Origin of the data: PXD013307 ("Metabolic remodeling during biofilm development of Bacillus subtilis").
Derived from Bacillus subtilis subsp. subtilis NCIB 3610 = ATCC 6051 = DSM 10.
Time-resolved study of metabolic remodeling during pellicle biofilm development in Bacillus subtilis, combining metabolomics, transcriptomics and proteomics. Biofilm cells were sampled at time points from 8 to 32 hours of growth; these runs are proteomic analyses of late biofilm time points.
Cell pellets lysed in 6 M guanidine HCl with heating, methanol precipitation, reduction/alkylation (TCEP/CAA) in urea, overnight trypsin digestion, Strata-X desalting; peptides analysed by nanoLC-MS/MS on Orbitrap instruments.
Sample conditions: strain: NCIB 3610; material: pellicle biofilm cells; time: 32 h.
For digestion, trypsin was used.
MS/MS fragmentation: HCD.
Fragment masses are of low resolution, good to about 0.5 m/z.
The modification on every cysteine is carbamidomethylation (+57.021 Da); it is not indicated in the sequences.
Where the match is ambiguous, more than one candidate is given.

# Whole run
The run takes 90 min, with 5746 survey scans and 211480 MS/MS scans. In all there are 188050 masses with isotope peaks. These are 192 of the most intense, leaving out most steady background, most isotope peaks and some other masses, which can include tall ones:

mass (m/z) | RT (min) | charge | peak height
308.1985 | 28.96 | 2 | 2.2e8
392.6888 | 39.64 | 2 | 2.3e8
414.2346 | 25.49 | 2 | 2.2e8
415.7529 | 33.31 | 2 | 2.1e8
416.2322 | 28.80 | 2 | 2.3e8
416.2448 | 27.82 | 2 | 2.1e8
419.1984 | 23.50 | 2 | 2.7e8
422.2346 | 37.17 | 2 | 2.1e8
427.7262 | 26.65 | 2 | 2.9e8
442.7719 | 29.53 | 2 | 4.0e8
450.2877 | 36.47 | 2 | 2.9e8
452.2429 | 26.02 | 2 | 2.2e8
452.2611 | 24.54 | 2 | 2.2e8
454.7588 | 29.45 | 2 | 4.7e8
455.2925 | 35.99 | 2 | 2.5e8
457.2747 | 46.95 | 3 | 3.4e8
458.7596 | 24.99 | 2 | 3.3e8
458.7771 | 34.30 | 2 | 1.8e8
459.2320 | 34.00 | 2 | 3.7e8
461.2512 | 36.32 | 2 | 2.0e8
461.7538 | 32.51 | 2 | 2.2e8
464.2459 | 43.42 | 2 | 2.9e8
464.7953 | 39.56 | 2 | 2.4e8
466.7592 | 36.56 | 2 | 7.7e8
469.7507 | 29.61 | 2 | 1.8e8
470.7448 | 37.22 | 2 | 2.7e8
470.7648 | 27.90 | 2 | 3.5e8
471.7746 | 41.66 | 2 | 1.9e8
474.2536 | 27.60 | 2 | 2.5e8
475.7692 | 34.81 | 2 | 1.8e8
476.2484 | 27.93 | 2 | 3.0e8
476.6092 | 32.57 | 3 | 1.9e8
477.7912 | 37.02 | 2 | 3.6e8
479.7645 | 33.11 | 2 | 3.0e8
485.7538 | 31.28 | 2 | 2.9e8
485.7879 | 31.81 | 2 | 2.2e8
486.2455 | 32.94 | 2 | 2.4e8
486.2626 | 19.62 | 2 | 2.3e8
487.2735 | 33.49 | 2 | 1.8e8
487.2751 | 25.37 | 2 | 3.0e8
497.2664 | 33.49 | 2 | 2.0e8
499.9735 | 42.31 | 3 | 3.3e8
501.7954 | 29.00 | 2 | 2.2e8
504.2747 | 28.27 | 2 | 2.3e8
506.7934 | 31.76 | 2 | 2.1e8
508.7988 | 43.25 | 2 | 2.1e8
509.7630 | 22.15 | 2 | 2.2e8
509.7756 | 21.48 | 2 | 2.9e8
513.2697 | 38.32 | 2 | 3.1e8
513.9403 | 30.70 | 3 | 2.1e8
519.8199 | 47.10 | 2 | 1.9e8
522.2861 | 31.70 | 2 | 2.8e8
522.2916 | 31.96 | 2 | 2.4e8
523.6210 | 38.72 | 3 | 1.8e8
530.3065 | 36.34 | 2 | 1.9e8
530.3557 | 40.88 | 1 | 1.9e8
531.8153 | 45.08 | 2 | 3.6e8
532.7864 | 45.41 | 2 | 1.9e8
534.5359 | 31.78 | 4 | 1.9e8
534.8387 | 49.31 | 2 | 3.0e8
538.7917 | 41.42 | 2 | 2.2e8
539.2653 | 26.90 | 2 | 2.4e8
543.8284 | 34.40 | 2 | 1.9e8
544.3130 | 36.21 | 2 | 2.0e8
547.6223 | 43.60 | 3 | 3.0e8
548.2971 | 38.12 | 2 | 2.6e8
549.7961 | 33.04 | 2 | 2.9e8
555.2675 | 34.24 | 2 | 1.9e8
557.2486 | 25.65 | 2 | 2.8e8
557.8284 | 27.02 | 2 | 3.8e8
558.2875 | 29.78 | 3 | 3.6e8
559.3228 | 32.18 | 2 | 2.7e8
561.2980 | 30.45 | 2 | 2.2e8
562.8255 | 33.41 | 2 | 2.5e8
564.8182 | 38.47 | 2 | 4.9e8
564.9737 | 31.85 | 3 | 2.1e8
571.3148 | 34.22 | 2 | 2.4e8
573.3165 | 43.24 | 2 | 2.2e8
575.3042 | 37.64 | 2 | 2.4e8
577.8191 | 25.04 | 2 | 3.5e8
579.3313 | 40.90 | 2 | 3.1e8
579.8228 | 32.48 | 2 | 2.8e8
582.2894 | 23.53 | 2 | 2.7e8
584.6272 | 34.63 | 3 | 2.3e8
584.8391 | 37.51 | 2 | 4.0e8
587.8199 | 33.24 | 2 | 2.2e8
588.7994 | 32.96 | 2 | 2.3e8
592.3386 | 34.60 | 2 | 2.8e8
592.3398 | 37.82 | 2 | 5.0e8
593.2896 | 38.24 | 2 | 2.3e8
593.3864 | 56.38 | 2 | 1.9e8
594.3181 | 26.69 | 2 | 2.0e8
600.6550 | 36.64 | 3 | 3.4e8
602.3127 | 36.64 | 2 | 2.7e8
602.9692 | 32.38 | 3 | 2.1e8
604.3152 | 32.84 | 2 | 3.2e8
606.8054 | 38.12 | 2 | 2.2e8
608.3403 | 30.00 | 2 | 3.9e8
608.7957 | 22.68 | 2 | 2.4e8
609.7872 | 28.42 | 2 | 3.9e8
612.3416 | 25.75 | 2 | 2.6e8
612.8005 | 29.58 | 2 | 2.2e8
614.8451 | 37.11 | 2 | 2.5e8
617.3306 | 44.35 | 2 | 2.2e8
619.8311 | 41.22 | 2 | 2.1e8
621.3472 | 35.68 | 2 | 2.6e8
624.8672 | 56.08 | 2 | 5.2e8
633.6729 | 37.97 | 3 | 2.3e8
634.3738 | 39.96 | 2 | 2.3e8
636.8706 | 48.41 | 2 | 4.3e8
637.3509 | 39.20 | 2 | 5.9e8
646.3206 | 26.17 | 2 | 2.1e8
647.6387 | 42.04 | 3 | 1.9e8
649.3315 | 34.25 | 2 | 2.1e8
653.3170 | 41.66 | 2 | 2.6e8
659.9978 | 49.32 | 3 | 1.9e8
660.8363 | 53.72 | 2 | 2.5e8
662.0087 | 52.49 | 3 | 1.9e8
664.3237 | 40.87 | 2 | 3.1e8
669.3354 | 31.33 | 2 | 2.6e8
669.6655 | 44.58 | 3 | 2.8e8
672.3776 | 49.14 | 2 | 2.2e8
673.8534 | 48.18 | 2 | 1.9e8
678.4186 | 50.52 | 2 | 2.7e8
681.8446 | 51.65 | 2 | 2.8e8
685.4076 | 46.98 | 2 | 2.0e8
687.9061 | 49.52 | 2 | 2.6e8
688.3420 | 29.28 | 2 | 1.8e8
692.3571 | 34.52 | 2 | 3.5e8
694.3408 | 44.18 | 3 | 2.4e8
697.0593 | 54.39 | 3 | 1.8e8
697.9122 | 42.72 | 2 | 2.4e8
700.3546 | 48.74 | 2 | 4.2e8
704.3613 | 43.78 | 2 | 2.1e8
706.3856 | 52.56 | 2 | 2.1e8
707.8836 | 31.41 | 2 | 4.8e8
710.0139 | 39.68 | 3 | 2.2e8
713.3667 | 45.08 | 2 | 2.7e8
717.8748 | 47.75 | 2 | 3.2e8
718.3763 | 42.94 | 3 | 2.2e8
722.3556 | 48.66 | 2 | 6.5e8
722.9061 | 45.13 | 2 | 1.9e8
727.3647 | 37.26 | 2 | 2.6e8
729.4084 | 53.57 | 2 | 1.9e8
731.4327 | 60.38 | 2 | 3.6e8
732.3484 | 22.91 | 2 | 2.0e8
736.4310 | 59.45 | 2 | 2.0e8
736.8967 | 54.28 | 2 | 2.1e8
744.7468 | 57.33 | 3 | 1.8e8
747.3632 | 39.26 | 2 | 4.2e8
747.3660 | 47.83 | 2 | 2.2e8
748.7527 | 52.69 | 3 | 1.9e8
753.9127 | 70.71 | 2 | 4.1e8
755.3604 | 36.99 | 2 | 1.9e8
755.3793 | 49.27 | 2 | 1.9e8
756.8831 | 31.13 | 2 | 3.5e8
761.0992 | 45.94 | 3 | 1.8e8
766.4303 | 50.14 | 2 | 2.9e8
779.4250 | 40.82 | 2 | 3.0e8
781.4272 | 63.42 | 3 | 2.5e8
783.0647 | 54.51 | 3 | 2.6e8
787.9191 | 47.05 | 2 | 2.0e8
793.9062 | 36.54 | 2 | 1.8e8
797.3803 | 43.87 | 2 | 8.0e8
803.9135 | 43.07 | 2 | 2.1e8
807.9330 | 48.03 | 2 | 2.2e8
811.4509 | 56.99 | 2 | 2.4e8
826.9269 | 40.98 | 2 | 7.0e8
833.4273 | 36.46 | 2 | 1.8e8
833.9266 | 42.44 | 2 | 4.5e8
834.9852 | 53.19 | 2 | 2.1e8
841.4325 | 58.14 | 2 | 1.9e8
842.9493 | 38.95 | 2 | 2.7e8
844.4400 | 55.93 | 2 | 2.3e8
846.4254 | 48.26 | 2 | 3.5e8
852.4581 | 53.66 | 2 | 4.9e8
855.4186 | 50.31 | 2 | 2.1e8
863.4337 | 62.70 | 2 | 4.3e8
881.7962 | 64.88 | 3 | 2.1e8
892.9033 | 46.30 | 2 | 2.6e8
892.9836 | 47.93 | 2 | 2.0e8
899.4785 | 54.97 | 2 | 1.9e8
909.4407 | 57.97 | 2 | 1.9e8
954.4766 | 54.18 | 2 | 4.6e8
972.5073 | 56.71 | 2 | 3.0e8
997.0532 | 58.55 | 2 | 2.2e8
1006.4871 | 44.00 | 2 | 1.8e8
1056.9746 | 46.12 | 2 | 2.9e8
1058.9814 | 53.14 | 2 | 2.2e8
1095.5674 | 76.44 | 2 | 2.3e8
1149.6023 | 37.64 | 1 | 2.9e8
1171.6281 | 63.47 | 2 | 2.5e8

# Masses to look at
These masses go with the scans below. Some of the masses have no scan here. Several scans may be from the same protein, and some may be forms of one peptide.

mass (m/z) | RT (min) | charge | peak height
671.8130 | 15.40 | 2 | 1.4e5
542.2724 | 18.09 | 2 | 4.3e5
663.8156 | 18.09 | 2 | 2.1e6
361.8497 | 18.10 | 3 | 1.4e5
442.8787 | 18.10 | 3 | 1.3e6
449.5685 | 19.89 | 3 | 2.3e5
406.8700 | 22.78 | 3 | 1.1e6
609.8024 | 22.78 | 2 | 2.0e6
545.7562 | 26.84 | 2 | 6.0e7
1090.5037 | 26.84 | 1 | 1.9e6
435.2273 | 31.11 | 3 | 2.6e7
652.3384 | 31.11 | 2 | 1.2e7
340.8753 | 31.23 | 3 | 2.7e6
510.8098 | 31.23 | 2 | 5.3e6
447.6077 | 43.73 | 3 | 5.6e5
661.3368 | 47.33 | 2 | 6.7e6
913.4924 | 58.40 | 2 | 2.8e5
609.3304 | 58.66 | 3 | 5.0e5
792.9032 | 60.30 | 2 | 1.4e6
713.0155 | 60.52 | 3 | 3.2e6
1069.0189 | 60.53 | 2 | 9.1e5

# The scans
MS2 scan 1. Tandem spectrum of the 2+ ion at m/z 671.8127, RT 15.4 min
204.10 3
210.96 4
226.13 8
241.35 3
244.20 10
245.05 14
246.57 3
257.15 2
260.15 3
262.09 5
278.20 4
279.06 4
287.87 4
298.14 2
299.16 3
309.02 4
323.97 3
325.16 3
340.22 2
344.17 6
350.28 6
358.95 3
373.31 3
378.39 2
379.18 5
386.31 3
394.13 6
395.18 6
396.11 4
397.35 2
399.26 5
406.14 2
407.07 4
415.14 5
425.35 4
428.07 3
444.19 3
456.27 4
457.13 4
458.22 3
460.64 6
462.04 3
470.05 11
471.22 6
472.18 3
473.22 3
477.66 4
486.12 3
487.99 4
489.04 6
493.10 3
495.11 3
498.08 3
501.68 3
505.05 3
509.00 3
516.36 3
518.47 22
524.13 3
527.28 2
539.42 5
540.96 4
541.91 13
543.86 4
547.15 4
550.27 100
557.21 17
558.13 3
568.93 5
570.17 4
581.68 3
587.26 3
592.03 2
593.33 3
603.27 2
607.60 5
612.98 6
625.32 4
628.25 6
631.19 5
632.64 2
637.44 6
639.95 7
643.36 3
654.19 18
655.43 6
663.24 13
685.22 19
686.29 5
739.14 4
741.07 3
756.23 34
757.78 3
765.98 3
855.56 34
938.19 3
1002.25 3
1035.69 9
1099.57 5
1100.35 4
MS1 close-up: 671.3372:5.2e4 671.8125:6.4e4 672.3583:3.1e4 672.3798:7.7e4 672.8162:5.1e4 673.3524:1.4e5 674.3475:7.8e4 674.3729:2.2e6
ID: ENPM(ox)VAQSAHSR (99%)
From: ATP-dependent protease PrkA (prkA, P39134)
Peaks accounted for: {"244.20": "b2 or y2-H2O", "245.05": "y2-NH3", "262.09": "y2", "323.97": "b3-NH3", "399.26": "y3", "470.05": "y4 or b4-H2O", "550.27": "y10²⁺", "557.21": "y5", "558.13": "y5 iso1", "587.26": "b5", "685.22": "y6", "686.29": "y6 iso1", "756.23": "y7", "855.56": "y8"}

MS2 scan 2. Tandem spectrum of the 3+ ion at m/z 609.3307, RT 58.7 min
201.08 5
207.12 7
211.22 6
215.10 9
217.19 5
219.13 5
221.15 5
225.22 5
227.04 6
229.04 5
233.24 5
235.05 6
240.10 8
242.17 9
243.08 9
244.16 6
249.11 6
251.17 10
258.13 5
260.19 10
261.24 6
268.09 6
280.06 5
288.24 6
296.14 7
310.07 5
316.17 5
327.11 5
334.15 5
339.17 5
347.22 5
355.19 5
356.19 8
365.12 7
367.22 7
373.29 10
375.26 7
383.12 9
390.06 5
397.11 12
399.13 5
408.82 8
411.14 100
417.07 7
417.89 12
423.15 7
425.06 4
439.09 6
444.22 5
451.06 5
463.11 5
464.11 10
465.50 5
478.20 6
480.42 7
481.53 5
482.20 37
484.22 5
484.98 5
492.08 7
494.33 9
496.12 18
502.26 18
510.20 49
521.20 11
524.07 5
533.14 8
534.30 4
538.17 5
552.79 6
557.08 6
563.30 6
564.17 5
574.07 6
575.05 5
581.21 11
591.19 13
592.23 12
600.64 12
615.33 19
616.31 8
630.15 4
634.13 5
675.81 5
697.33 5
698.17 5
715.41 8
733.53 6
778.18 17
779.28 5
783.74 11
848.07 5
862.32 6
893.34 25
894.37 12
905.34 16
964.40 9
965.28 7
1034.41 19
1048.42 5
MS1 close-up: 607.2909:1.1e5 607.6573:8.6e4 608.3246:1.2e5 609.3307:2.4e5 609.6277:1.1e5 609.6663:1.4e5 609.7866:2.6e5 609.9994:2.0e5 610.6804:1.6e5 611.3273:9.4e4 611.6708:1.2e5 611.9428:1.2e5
ID: LKWEGTFADYLEIIK (99%)
From: ATP-dependent protease PrkA (prkA, P39134)
Peaks accounted for: {"242.17": "b2", "243.08": "y2-NH3", "260.19": "y2", "356.19": "y3-NH3", "373.29": "y3", "411.14": "b3-NH3", "502.26": "y4", "615.33": "y5", "616.31": "y5 iso1", "715.41": "b6", "778.18": "y6", "779.28": "y6 iso1", "783.74": "b13²⁺ or y13-H2O²⁺", "862.32": "b7", "893.34": "y7", "894.37": "y7 iso1", "964.40": "y8", "965.28": "y8 iso1", "1048.42": "b9"}

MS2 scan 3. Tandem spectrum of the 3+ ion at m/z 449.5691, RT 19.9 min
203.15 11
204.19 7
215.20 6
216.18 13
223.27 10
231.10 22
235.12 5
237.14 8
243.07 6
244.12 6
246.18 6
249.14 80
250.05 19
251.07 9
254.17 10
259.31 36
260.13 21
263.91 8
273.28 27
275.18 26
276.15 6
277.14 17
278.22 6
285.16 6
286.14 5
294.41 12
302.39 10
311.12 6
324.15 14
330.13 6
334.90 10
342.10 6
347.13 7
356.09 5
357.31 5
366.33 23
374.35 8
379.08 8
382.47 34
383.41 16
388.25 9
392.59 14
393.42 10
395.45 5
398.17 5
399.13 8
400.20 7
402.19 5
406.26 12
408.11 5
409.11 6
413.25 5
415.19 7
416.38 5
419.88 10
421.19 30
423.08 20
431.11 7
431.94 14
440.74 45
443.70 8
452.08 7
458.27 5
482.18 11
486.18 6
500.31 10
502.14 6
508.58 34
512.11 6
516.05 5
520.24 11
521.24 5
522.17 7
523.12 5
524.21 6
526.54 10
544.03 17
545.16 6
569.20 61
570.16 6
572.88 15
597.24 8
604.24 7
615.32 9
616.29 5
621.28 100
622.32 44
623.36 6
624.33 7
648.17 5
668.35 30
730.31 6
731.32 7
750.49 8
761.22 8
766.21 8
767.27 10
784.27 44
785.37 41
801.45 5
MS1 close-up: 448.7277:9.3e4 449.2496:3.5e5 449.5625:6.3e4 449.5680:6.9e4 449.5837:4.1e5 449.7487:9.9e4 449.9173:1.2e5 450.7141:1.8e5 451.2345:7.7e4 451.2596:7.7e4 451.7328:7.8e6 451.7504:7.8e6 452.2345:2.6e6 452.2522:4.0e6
ID: DSGIEEIDGRKK (90%)
From: ATP-dependent protease PrkA (prkA, P39134)
Peaks accounted for: {"203.15": "b2", "275.18": "y2", "302.39": "y5²⁺", "382.47": "y10³⁺", "443.70": "precursor-H2O³⁺", "502.14": "b5", "572.88": "y10²⁺"}

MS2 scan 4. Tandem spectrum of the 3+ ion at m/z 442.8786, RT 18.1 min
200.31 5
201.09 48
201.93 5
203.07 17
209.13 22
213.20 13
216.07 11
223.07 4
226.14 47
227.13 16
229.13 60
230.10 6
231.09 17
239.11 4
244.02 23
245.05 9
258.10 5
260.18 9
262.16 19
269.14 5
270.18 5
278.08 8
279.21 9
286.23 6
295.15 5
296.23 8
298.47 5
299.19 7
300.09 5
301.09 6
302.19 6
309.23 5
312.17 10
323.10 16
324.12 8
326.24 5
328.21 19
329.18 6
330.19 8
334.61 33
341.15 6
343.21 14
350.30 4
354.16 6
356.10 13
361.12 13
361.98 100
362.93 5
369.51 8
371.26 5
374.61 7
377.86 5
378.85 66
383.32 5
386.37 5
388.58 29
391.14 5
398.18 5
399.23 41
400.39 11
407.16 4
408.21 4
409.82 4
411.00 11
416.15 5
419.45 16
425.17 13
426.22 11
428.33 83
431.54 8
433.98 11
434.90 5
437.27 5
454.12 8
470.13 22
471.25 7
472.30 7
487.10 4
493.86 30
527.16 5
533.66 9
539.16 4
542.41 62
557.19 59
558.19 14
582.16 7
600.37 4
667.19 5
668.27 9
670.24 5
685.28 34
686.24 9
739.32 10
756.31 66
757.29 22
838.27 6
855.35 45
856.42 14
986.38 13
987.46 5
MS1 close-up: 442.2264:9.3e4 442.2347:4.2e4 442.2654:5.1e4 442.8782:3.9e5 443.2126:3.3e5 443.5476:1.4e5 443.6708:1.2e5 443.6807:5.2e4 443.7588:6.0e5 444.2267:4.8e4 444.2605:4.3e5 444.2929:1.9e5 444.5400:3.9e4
Against scan 1, this peptide measures about 16.00 Da lighter. The peaks in common include that scan's y2, y3, y5, y6, y7 and y8. Moved by the same mass, divided by the ion's charge: that scan's y10²⁺ to 542.41.
ID: ENPMVAQSAHSR (99%)
From: ATP-dependent protease PrkA (prkA, P39134)
Peaks accounted for: {"216.07": "a2", "229.13": "y6³⁺", "244.02": "b2", "262.16": "y2", "279.21": "y5²⁺", "323.10": "b3-H2O", "341.15": "b3", "343.21": "y6²⁺", "361.98": "y10³⁺", "378.85": "y7²⁺", "399.23": "y3", "400.39": "y3 iso1", "428.33": "y8²⁺", "454.12": "b4-H2O", "470.13": "y4", "471.25": "y4 iso1", "493.86": "y9²⁺", "542.41": "y10²⁺", "557.19": "y5", "558.19": "y5 iso1", "668.27": "y6-NH3", "685.28": "y6", "686.24": "y6 iso1", "739.32": "y7-NH3", "756.31": "y7", "757.29": "y7 iso1", "855.35": "y8", "856.42": "y8 iso1", "986.38": "y9", "987.46": "y9 iso1"}

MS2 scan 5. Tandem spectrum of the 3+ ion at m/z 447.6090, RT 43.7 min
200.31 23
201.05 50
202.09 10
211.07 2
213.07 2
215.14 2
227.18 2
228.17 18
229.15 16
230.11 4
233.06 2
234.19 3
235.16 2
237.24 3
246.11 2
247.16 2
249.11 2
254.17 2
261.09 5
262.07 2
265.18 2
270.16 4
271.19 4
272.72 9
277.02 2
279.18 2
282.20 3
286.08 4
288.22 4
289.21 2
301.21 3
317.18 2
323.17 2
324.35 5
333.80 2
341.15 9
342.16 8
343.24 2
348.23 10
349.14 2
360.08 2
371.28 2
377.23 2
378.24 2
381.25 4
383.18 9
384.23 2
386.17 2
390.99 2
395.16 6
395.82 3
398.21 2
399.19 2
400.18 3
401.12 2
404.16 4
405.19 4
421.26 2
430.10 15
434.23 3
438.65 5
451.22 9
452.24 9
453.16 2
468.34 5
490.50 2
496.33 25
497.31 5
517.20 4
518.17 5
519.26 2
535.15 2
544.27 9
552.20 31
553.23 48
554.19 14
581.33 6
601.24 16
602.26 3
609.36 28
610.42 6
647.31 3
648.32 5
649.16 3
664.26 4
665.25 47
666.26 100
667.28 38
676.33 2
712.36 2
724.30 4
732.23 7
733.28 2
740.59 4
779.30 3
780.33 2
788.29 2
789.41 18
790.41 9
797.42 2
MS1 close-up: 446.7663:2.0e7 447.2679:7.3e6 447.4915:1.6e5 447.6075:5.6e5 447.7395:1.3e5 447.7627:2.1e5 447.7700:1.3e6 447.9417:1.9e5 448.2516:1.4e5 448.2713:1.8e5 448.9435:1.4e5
ID: RILLLMGPVSGGK (99%)
From: ATP-dependent protease PrkA (prkA, P39134)
Peaks accounted for: {"261.09": "y3", "270.16": "b2", "272.72": "y6²⁺", "348.23": "y4", "383.18": "b3", "384.23": "b3 iso1", "430.10": "y5-NH3", "496.33": "b4", "544.27": "y6", "601.24": "y7", "602.26": "y7 iso1", "609.36": "b5", "610.42": "b5 iso1", "732.23": "y8", "733.28": "y8 iso1", "797.42": "b7"}

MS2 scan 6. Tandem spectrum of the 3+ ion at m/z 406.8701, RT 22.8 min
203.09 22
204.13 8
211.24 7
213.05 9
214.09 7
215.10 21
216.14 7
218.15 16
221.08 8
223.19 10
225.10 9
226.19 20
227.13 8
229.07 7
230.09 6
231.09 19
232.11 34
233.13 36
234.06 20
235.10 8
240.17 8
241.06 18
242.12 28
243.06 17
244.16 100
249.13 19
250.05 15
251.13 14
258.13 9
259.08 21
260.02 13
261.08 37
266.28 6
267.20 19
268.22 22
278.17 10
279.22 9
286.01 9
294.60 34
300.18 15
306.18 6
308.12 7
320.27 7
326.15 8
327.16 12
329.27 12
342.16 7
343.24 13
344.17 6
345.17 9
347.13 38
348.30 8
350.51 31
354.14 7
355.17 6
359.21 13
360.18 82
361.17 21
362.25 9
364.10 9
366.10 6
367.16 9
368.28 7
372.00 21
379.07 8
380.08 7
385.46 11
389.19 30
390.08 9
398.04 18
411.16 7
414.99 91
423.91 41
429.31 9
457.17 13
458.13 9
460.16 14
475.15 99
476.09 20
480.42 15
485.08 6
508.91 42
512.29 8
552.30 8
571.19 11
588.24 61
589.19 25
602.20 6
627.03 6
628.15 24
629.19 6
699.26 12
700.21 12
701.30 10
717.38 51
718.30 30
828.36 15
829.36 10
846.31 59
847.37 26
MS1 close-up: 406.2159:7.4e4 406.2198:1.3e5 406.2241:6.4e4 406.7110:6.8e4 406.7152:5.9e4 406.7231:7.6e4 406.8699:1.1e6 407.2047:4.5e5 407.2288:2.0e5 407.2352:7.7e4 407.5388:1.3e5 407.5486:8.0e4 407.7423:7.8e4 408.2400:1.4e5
ID: DSGIEEIDGRK (99%)
From: ATP-dependent protease PrkA (prkA, P39134)
Peaks accounted for: {"203.09": "b2", "232.11": "a3", "294.60": "y5²⁺", "342.16": "y3-H2O", "359.21": "y6²⁺", "360.18": "y3", "361.17": "y3 iso1", "423.91": "y7²⁺", "457.17": "y4-H2O", "475.15": "y4", "476.09": "y4 iso1", "480.42": "y8²⁺", "508.91": "y9²⁺", "552.30": "y10²⁺", "588.24": "y5", "589.19": "y5 iso1", "717.38": "y6", "718.30": "y6 iso1", "846.31": "y7", "847.37": "y7 iso1"}

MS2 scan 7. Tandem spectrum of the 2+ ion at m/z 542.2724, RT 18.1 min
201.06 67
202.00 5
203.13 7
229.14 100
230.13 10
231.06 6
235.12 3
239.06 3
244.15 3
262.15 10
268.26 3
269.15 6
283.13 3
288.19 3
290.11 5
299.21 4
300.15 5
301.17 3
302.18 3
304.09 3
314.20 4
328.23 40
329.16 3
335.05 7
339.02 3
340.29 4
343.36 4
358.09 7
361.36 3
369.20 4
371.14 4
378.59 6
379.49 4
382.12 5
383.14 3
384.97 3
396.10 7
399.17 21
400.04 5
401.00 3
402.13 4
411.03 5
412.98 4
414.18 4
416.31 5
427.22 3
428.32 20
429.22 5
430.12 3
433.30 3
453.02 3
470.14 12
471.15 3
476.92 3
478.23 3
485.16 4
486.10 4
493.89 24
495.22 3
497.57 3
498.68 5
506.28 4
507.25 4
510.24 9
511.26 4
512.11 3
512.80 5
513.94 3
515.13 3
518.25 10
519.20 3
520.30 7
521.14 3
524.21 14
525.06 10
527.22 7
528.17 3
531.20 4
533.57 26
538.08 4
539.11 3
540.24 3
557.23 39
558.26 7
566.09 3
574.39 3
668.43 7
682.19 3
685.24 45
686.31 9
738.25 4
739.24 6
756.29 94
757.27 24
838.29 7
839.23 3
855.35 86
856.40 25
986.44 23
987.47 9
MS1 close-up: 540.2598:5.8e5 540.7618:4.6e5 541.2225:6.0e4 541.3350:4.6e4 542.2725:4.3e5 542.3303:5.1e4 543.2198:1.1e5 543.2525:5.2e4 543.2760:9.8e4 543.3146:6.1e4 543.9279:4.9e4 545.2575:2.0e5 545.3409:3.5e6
Against scan 4, the neutral mass is about 243.08 Da lighter. The two peak together, so the shorter may have broken off the longer in the ion source. Recurring here: that scan's y4, y5, y6, y7, y8, y8²⁺, y9 and y9²⁺.
ID: PMVAQSAHSR (99%)
From: ATP-dependent protease PrkA (prkA, P39134)
Peaks accounted for: {"201.06": "a2", "229.14": "b2", "244.15": "y2-H2O", "262.15": "y2", "300.15": "a3", "328.23": "b3", "371.14": "a4", "399.17": "y3 or b4", "428.32": "y8²⁺", "470.14": "y4", "471.15": "y4 iso1", "493.89": "y9²⁺", "510.24": "b5-NH3", "527.22": "b5", "528.17": "b5 iso1", "557.23": "y5", "558.26": "y5 iso1", "685.24": "y6", "686.31": "y6 iso1", "756.29": "y7", "757.27": "y7 iso1", "855.35": "y8", "856.40": "y8 iso1", "986.44": "y9", "987.47": "y9 iso1"}

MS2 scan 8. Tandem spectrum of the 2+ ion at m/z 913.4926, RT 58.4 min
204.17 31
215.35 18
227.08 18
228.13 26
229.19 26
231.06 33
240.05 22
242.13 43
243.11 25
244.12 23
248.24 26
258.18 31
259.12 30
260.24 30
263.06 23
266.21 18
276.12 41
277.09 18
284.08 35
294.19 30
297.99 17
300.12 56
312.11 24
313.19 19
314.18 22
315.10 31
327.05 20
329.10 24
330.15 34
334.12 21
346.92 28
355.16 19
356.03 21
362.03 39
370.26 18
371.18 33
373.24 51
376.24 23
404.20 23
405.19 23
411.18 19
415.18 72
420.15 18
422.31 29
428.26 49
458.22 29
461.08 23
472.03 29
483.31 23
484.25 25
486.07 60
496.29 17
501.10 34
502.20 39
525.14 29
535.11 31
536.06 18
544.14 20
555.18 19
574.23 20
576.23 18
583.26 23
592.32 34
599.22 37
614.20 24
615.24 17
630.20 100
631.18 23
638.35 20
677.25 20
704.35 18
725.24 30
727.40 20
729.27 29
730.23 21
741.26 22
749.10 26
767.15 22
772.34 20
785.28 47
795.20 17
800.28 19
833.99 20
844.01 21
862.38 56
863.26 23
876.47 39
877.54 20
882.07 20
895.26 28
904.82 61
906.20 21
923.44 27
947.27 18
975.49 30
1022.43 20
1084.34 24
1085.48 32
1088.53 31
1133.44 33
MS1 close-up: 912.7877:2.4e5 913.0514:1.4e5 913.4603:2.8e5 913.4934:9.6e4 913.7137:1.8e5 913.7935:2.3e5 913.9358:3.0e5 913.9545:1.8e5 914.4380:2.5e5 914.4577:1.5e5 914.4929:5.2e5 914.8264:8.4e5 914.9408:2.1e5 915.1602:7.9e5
The same neutral mass as scan 2, at another charge and at about the same time. Recurring here: scan 2's b2, b7, y2, y3 and y4.
ID: LKWEGTFADYLEIIK (99%)
From: ATP-dependent protease PrkA (prkA, P39134)
Peaks accounted for: {"242.13": "b2", "260.24": "y2", "373.24": "y3", "411.18": "b3-NH3", "428.26": "b3", "484.25": "y4-H2O", "502.20": "y4", "614.20": "b5", "862.38": "b7", "863.26": "b7 iso1", "904.82": "precursor-H2O²⁺"}

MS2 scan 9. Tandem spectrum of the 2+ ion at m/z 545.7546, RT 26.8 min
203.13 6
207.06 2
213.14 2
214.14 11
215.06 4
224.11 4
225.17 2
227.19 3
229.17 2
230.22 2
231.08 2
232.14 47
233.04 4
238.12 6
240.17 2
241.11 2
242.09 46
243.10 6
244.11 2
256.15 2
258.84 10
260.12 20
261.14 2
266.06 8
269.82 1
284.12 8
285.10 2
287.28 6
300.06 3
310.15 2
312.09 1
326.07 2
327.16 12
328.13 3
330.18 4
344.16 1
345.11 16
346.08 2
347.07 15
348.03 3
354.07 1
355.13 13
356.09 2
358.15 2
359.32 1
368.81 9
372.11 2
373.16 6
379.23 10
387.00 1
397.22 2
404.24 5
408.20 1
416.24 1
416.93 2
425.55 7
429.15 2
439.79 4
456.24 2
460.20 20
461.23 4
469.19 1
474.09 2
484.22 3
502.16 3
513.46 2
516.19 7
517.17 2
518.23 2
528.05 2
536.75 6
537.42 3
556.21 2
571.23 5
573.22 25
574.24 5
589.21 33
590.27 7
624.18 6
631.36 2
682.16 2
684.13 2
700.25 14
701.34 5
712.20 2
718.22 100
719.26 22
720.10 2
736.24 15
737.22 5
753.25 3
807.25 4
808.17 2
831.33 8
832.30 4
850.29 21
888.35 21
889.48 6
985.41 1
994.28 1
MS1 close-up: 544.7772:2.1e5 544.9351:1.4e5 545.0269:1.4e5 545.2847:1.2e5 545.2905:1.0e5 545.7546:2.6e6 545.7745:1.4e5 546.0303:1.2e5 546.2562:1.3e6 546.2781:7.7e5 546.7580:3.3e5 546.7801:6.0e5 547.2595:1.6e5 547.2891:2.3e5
Against scan 6, this peptide measures about 128.09 Da lighter. Shared peaks include that scan's b2. Moved by the same mass: scan 6's y3 to 232.14 (y2 here), y4 to 347.07 (y3 here), y5 to 460.20 (y4 here), y6 to 589.21 (y5 here), y7 to 718.22 (y6 here).
ID: DSGIEEIDGR (99%)
From: ATP-dependent protease PrkA (prkA, P39134)
Peaks accounted for: {"203.13": "b2", "214.14": "y2-H2O", "232.14": "y2", "242.09": "b3-H2O", "260.12": "b3", "345.11": "a4", "347.07": "y3", "355.13": "b4-H2O", "373.16": "b4", "460.20": "y4", "461.23": "y4 iso1", "484.22": "b5-H2O", "502.16": "b5", "571.23": "y5-H2O", "589.21": "y5", "590.27": "y5 iso1", "700.25": "y6-H2O", "701.34": "y6-H2O iso1", "718.22": "y6", "719.26": "y6 iso1", "888.35": "y8", "889.48": "y8 iso1"}

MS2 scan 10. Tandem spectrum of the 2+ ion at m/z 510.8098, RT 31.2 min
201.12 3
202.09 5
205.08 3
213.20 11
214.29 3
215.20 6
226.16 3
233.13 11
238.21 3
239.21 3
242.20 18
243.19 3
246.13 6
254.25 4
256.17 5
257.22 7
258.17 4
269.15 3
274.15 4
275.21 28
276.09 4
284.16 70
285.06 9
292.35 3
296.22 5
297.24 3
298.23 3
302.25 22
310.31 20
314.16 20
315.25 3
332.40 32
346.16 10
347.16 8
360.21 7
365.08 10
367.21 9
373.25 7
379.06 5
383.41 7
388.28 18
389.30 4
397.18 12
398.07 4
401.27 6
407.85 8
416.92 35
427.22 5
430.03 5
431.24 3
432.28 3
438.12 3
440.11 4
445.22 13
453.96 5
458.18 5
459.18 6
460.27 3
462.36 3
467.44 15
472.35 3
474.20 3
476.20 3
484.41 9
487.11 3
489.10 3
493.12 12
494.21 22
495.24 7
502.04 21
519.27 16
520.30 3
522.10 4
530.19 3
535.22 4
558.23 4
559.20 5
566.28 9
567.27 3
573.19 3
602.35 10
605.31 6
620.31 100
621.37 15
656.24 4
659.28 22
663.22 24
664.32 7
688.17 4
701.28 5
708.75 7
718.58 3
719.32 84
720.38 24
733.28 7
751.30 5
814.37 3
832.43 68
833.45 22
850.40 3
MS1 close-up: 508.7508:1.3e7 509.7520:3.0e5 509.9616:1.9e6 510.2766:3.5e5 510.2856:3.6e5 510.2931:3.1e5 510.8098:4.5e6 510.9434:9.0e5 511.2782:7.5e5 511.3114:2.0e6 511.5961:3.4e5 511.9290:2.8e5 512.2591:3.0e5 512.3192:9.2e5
ID: STLVTMLKK (99%)
From: ATP-dependent protease PrkA (prkA, P39134)
Peaks accounted for: {"274.15": "a3", "275.21": "y2", "284.16": "b3-H2O", "302.25": "b3", "388.28": "y3", "389.30": "y3 iso1", "401.27": "b4", "416.92": "y7²⁺", "467.44": "y8²⁺", "519.27": "y4", "520.30": "y4 iso1", "602.35": "y5-H2O", "620.31": "y5", "621.37": "y5 iso1", "719.32": "y6", "720.38": "y6 iso1", "832.43": "y7", "833.45": "y7 iso1"}

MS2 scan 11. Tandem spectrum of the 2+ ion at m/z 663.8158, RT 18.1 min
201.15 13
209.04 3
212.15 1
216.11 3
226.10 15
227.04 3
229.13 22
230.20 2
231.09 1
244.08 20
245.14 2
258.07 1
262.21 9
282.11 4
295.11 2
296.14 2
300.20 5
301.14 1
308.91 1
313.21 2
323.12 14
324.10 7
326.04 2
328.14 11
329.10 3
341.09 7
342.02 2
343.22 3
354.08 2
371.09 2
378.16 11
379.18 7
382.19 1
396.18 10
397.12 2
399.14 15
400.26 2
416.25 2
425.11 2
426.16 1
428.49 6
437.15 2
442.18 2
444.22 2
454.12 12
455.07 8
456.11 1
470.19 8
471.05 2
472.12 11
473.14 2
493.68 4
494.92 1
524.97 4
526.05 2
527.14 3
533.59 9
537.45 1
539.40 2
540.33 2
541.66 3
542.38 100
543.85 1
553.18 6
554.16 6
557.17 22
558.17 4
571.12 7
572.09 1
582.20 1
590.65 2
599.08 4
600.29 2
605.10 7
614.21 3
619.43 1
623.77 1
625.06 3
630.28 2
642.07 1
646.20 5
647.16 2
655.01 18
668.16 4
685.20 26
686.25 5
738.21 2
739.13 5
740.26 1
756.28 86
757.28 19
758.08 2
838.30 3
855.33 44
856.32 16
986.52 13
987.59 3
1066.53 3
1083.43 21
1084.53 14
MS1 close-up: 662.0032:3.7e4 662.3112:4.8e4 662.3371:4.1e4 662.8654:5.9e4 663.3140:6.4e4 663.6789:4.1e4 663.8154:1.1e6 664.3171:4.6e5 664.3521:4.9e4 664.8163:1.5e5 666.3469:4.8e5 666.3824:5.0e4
The same neutral mass as scan 4, in a different charge state and at about the same time. Recurring here: that scan's y5, y6, y6²⁺, y7, y8, y9, y9²⁺ and y10²⁺.
ID: ENPMVAQSAHSR (99%)
From: ATP-dependent protease PrkA (prkA, P39134)
Peaks accounted for: {"216.11": "a2", "226.10": "b2-H2O", "244.08": "b2 or y2-H2O", "262.21": "y2", "323.12": "b3-H2O", "341.09": "b3", "343.22": "y6²⁺", "399.14": "y3", "400.26": "y3 iso1", "454.12": "b4-H2O", "470.19": "y4", "471.05": "y4 iso1", "472.12": "b4", "473.14": "b4 iso1", "493.68": "y9²⁺", "542.38": "y10²⁺", "553.18": "b5-H2O", "554.16": "b5-NH3", "557.17": "y5", "558.17": "y5 iso1", "571.12": "b5", "572.09": "b5 iso1", "614.21": "a6", "655.01": "precursor-H2O²⁺", "668.16": "y6-NH3", "685.20": "y6", "686.25": "y6 iso1", "756.28": "y7", "757.28": "y7 iso1", "838.30": "y8-NH3", "855.33": "y8", "856.32": "y8 iso1", "986.52": "y9", "987.59": "y9 iso1", "1066.53": "y10-NH3", "1083.43": "y10", "1084.53": "y10 iso1"}

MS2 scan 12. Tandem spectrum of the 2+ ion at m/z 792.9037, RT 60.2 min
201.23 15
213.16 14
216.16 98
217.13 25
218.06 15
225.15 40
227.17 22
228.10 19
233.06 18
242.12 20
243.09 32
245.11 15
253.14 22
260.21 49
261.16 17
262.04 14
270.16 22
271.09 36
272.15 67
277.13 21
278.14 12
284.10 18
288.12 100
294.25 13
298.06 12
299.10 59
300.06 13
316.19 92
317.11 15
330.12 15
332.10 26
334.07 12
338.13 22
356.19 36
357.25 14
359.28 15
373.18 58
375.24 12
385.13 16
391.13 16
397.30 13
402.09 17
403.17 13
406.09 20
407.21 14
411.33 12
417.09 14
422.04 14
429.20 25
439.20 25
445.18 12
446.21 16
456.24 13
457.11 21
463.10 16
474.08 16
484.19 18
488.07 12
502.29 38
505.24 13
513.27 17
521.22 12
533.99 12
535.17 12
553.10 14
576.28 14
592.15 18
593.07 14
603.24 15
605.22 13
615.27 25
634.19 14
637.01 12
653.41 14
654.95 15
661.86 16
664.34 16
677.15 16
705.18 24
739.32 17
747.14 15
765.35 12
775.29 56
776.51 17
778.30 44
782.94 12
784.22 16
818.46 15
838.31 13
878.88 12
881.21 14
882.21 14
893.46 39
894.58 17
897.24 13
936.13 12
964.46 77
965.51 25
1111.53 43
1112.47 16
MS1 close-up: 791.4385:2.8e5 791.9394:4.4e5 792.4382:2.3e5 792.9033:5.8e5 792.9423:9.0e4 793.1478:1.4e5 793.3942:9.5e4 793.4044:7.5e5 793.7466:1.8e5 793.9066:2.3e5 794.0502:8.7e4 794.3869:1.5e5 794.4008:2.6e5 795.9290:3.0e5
Relative to scan 2, the neutral mass is about 241.18 Da lighter. Shared peaks include scan 2's y2, y4, y5, y6, y7 and y8. Moved by the same mass: scan 2's b6 to 474.08 (b4 here).
ID: WEGTFADYLEIIK (99%)
From: ATP-dependent protease PrkA (prkA, P39134)
Peaks accounted for: {"242.12": "y2-H2O", "260.21": "y2", "288.12": "a2", "298.06": "b2-H2O", "316.19": "b2", "373.18": "y3 or b3", "446.21": "a4", "456.24": "b4-H2O", "474.08": "b4", "502.29": "y4", "603.24": "b5-H2O", "615.27": "y5", "778.30": "y6", "893.46": "y7", "894.58": "y7 iso1", "964.46": "y8", "965.51": "y8 iso1", "1111.53": "y9", "1112.47": "y9 iso1"}

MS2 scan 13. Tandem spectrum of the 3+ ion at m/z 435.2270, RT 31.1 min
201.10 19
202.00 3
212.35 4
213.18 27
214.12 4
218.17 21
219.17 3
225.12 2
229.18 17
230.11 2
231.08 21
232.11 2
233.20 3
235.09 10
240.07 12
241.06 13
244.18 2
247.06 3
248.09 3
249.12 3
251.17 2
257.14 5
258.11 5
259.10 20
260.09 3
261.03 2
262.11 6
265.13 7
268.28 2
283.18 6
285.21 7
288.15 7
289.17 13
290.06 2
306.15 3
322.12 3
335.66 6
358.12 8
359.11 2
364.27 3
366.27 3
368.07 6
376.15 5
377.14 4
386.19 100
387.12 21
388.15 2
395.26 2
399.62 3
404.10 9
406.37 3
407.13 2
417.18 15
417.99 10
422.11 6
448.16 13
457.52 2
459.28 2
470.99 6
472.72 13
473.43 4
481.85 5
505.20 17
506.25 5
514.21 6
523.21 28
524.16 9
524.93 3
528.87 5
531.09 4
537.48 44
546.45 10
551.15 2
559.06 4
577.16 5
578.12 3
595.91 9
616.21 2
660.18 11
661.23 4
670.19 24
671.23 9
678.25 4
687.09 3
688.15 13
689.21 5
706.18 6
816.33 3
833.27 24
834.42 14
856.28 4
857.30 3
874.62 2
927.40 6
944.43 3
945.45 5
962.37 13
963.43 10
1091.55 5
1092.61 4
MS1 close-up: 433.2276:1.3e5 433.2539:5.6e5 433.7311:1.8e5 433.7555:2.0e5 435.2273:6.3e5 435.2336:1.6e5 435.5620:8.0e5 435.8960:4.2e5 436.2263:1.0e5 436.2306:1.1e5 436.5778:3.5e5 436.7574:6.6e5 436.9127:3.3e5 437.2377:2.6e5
ID: LVEEYFHPAAK (99%)
From: ATP-dependent protease PrkA (prkA, P39134)
Peaks accounted for: {"201.10": "y2-NH3", "213.18": "b2", "218.17": "y2", "289.17": "y3", "386.19": "y4", "387.12": "y4 iso1", "417.18": "y7²⁺", "472.72": "y8-H2O²⁺", "523.21": "y5", "524.16": "y5 iso1", "537.48": "y9-H2O²⁺", "546.45": "y9²⁺", "595.91": "y10²⁺", "670.19": "y6", "671.23": "y6 iso1", "833.27": "y7", "834.42": "y7 iso1", "962.37": "y8", "963.43": "y8 iso1", "1091.55": "y9", "1092.61": "y9 iso1"}

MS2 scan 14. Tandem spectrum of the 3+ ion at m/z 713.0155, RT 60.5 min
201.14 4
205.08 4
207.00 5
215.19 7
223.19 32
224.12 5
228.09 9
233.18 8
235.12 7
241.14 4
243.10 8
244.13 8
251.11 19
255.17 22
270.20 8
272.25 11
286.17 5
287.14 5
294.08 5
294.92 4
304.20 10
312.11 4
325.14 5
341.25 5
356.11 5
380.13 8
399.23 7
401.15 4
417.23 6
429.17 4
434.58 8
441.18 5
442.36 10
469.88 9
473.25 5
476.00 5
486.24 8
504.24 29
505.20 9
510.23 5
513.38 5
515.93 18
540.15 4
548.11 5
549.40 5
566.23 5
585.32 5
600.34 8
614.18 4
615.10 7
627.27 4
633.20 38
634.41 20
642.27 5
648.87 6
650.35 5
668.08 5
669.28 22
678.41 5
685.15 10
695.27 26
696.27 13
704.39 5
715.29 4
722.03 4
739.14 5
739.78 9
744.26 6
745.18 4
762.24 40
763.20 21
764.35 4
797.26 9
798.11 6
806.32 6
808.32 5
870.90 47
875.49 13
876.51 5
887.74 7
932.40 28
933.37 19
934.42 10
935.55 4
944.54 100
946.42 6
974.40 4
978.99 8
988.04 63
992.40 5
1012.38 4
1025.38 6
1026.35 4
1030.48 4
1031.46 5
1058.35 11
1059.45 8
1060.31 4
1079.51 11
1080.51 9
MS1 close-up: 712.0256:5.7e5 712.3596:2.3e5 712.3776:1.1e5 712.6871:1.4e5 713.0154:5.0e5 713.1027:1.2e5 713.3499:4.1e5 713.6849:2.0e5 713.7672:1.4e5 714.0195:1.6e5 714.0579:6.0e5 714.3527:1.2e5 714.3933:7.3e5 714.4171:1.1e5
ID: YSFFDRELFGLEESLER (99%)
From: ATP-dependent protease PrkA (prkA, P39134)
Peaks accounted for: {"223.19": "a2", "233.18": "b2-H2O", "251.11": "b2", "304.20": "y2", "380.13": "b3-H2O", "399.23": "y3-H2O", "417.23": "y3", "486.24": "y4-H2O", "504.24": "y4", "505.20": "y4 iso1", "633.20": "y5", "739.78": "y12²⁺", "762.24": "y6", "763.20": "y6 iso1", "797.26": "y13²⁺", "870.90": "y14²⁺", "875.49": "y7", "876.51": "y7 iso1", "932.40": "y8", "933.37": "y8 iso1", "1058.35": "b8", "1059.45": "b8 iso1", "1079.51": "y9", "1080.51": "y9 iso1"}

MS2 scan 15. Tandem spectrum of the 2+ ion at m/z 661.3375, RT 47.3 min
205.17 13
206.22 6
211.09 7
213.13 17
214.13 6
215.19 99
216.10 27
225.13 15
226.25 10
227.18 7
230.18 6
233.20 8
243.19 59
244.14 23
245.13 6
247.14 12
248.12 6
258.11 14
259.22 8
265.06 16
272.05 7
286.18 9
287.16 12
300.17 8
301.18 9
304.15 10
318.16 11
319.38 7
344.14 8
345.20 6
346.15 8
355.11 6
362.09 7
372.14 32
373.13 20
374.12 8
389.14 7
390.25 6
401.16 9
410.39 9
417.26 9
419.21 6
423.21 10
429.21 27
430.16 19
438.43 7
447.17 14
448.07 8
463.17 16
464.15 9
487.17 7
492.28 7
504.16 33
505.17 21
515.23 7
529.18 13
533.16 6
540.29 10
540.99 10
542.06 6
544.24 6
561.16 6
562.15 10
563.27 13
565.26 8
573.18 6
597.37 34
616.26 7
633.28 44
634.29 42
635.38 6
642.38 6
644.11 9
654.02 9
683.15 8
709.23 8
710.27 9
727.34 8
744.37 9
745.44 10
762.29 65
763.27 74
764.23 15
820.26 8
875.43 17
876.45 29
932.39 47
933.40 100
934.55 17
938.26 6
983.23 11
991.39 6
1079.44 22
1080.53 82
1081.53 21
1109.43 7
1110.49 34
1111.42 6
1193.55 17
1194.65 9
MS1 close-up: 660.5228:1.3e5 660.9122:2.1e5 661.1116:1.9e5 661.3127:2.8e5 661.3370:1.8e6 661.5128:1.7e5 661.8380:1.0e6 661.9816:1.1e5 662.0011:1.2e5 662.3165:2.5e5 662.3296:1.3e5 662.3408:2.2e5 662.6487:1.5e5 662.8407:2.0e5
Against scan 14, the neutral mass is about 815.36 Da lighter. The peaks in common include scan 14's y2, y3, y4, y5, y6, y7, y8 and y9. Shifted by that mass: that scan's b8 to 243.19 (b2 here).
ID: ELFGLEESLER (99%)
From: ATP-dependent protease PrkA (prkA, P39134)
Peaks accounted for: {"215.19": "a2", "225.13": "b2-H2O", "243.19": "b2", "304.15": "y2", "362.09": "a3", "372.14": "b3-H2O", "417.26": "y3", "419.21": "a4", "429.21": "b4-H2O or y7-H2O²⁺", "447.17": "b4", "487.17": "y4-NH3", "504.16": "y4", "540.29": "y9²⁺", "616.26": "y5-NH3", "633.28": "y5", "762.29": "y6", "875.43": "y7", "932.39": "y8", "1079.44": "y9"}

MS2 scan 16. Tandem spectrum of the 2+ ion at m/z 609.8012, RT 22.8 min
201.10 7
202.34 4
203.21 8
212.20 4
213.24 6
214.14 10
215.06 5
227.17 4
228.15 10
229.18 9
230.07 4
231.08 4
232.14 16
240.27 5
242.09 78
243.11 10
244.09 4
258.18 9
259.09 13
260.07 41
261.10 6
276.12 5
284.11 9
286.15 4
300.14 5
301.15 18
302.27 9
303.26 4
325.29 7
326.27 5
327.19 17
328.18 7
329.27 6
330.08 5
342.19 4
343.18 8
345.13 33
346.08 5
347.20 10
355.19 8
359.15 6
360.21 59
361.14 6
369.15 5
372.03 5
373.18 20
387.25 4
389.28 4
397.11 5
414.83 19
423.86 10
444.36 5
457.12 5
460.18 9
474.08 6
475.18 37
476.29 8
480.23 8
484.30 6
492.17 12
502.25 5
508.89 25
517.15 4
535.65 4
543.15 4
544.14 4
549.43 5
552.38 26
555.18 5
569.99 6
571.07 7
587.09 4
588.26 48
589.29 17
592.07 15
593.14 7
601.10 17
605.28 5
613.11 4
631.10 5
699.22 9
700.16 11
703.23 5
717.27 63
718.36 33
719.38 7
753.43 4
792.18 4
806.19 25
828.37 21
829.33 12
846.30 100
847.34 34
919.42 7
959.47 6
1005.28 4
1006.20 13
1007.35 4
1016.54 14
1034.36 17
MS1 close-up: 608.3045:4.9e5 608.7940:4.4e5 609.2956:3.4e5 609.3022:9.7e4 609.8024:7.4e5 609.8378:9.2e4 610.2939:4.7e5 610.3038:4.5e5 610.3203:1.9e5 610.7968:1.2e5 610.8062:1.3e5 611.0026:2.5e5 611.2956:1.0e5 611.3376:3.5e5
Same neutral mass as scan 6, at another charge and at about the same time. Shared peaks include that scan's y3, y4, y5, y6, y7, y7²⁺, y9²⁺ and y10²⁺.
ID: DSGIEEIDGRK (99%)
From: ATP-dependent protease PrkA (prkA, P39134)
Peaks accounted for: {"232.14": "a3", "242.09": "b3-H2O", "260.07": "b3", "342.19": "y3-H2O", "343.18": "y3-NH3", "345.13": "a4", "355.19": "b4-H2O", "360.21": "y3", "361.14": "y3 iso1", "373.18": "b4", "423.86": "y7²⁺", "475.18": "y4", "476.29": "y4 iso1", "502.25": "b5", "508.89": "y9²⁺", "552.38": "y10²⁺", "588.26": "y5", "589.29": "y5 iso1", "613.11": "b6-H2O", "717.27": "y6", "718.36": "y6 iso1", "828.37": "y7-H2O", "846.30": "y7", "847.34": "y7 iso1", "959.47": "y8", "1016.54": "y9"}

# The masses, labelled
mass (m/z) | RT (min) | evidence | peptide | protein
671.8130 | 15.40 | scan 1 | ENPM(ox)VAQSAHSR | prkA
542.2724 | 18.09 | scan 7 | PMVAQSAHSR | prkA
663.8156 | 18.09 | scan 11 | ENPMVAQSAHSR | prkA
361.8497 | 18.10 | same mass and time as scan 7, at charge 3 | PMVAQSAHSR | prkA
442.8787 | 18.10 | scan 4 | ENPMVAQSAHSR | prkA
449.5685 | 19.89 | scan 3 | DSGIEEIDGRKK | prkA
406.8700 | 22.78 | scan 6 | DSGIEEIDGRK | prkA
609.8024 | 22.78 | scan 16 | DSGIEEIDGRK | prkA
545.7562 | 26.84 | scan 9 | DSGIEEIDGR | prkA
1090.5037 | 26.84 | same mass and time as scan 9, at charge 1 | DSGIEEIDGR | prkA
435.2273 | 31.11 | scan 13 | LVEEYFHPAAK | prkA
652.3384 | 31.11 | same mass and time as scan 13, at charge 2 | LVEEYFHPAAK | prkA
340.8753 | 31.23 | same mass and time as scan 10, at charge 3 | STLVTMLKK | prkA
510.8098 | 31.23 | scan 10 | STLVTMLKK | prkA
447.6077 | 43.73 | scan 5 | RILLLMGPVSGGK | prkA
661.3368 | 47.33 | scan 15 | ELFGLEESLER | prkA
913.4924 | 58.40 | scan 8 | LKWEGTFADYLEIIK | prkA
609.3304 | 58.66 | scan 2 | LKWEGTFADYLEIIK | prkA
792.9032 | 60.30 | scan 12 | WEGTFADYLEIIK | prkA
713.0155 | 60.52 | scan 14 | YSFFDRELFGLEESLER | prkA
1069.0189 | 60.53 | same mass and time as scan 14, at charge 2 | YSFFDRELFGLEESLER | prkA

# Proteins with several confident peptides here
- Scans 1, 2, 3, 4, 5, 6, 7, 8, 9, 10, 11, 12, 13, 14, 15 and 16: 12 peptides of ATP-dependent protease PrkA (prkA, P39134). These scans cover residues 17-43, 50-89 and 96-117 of its 631 residues.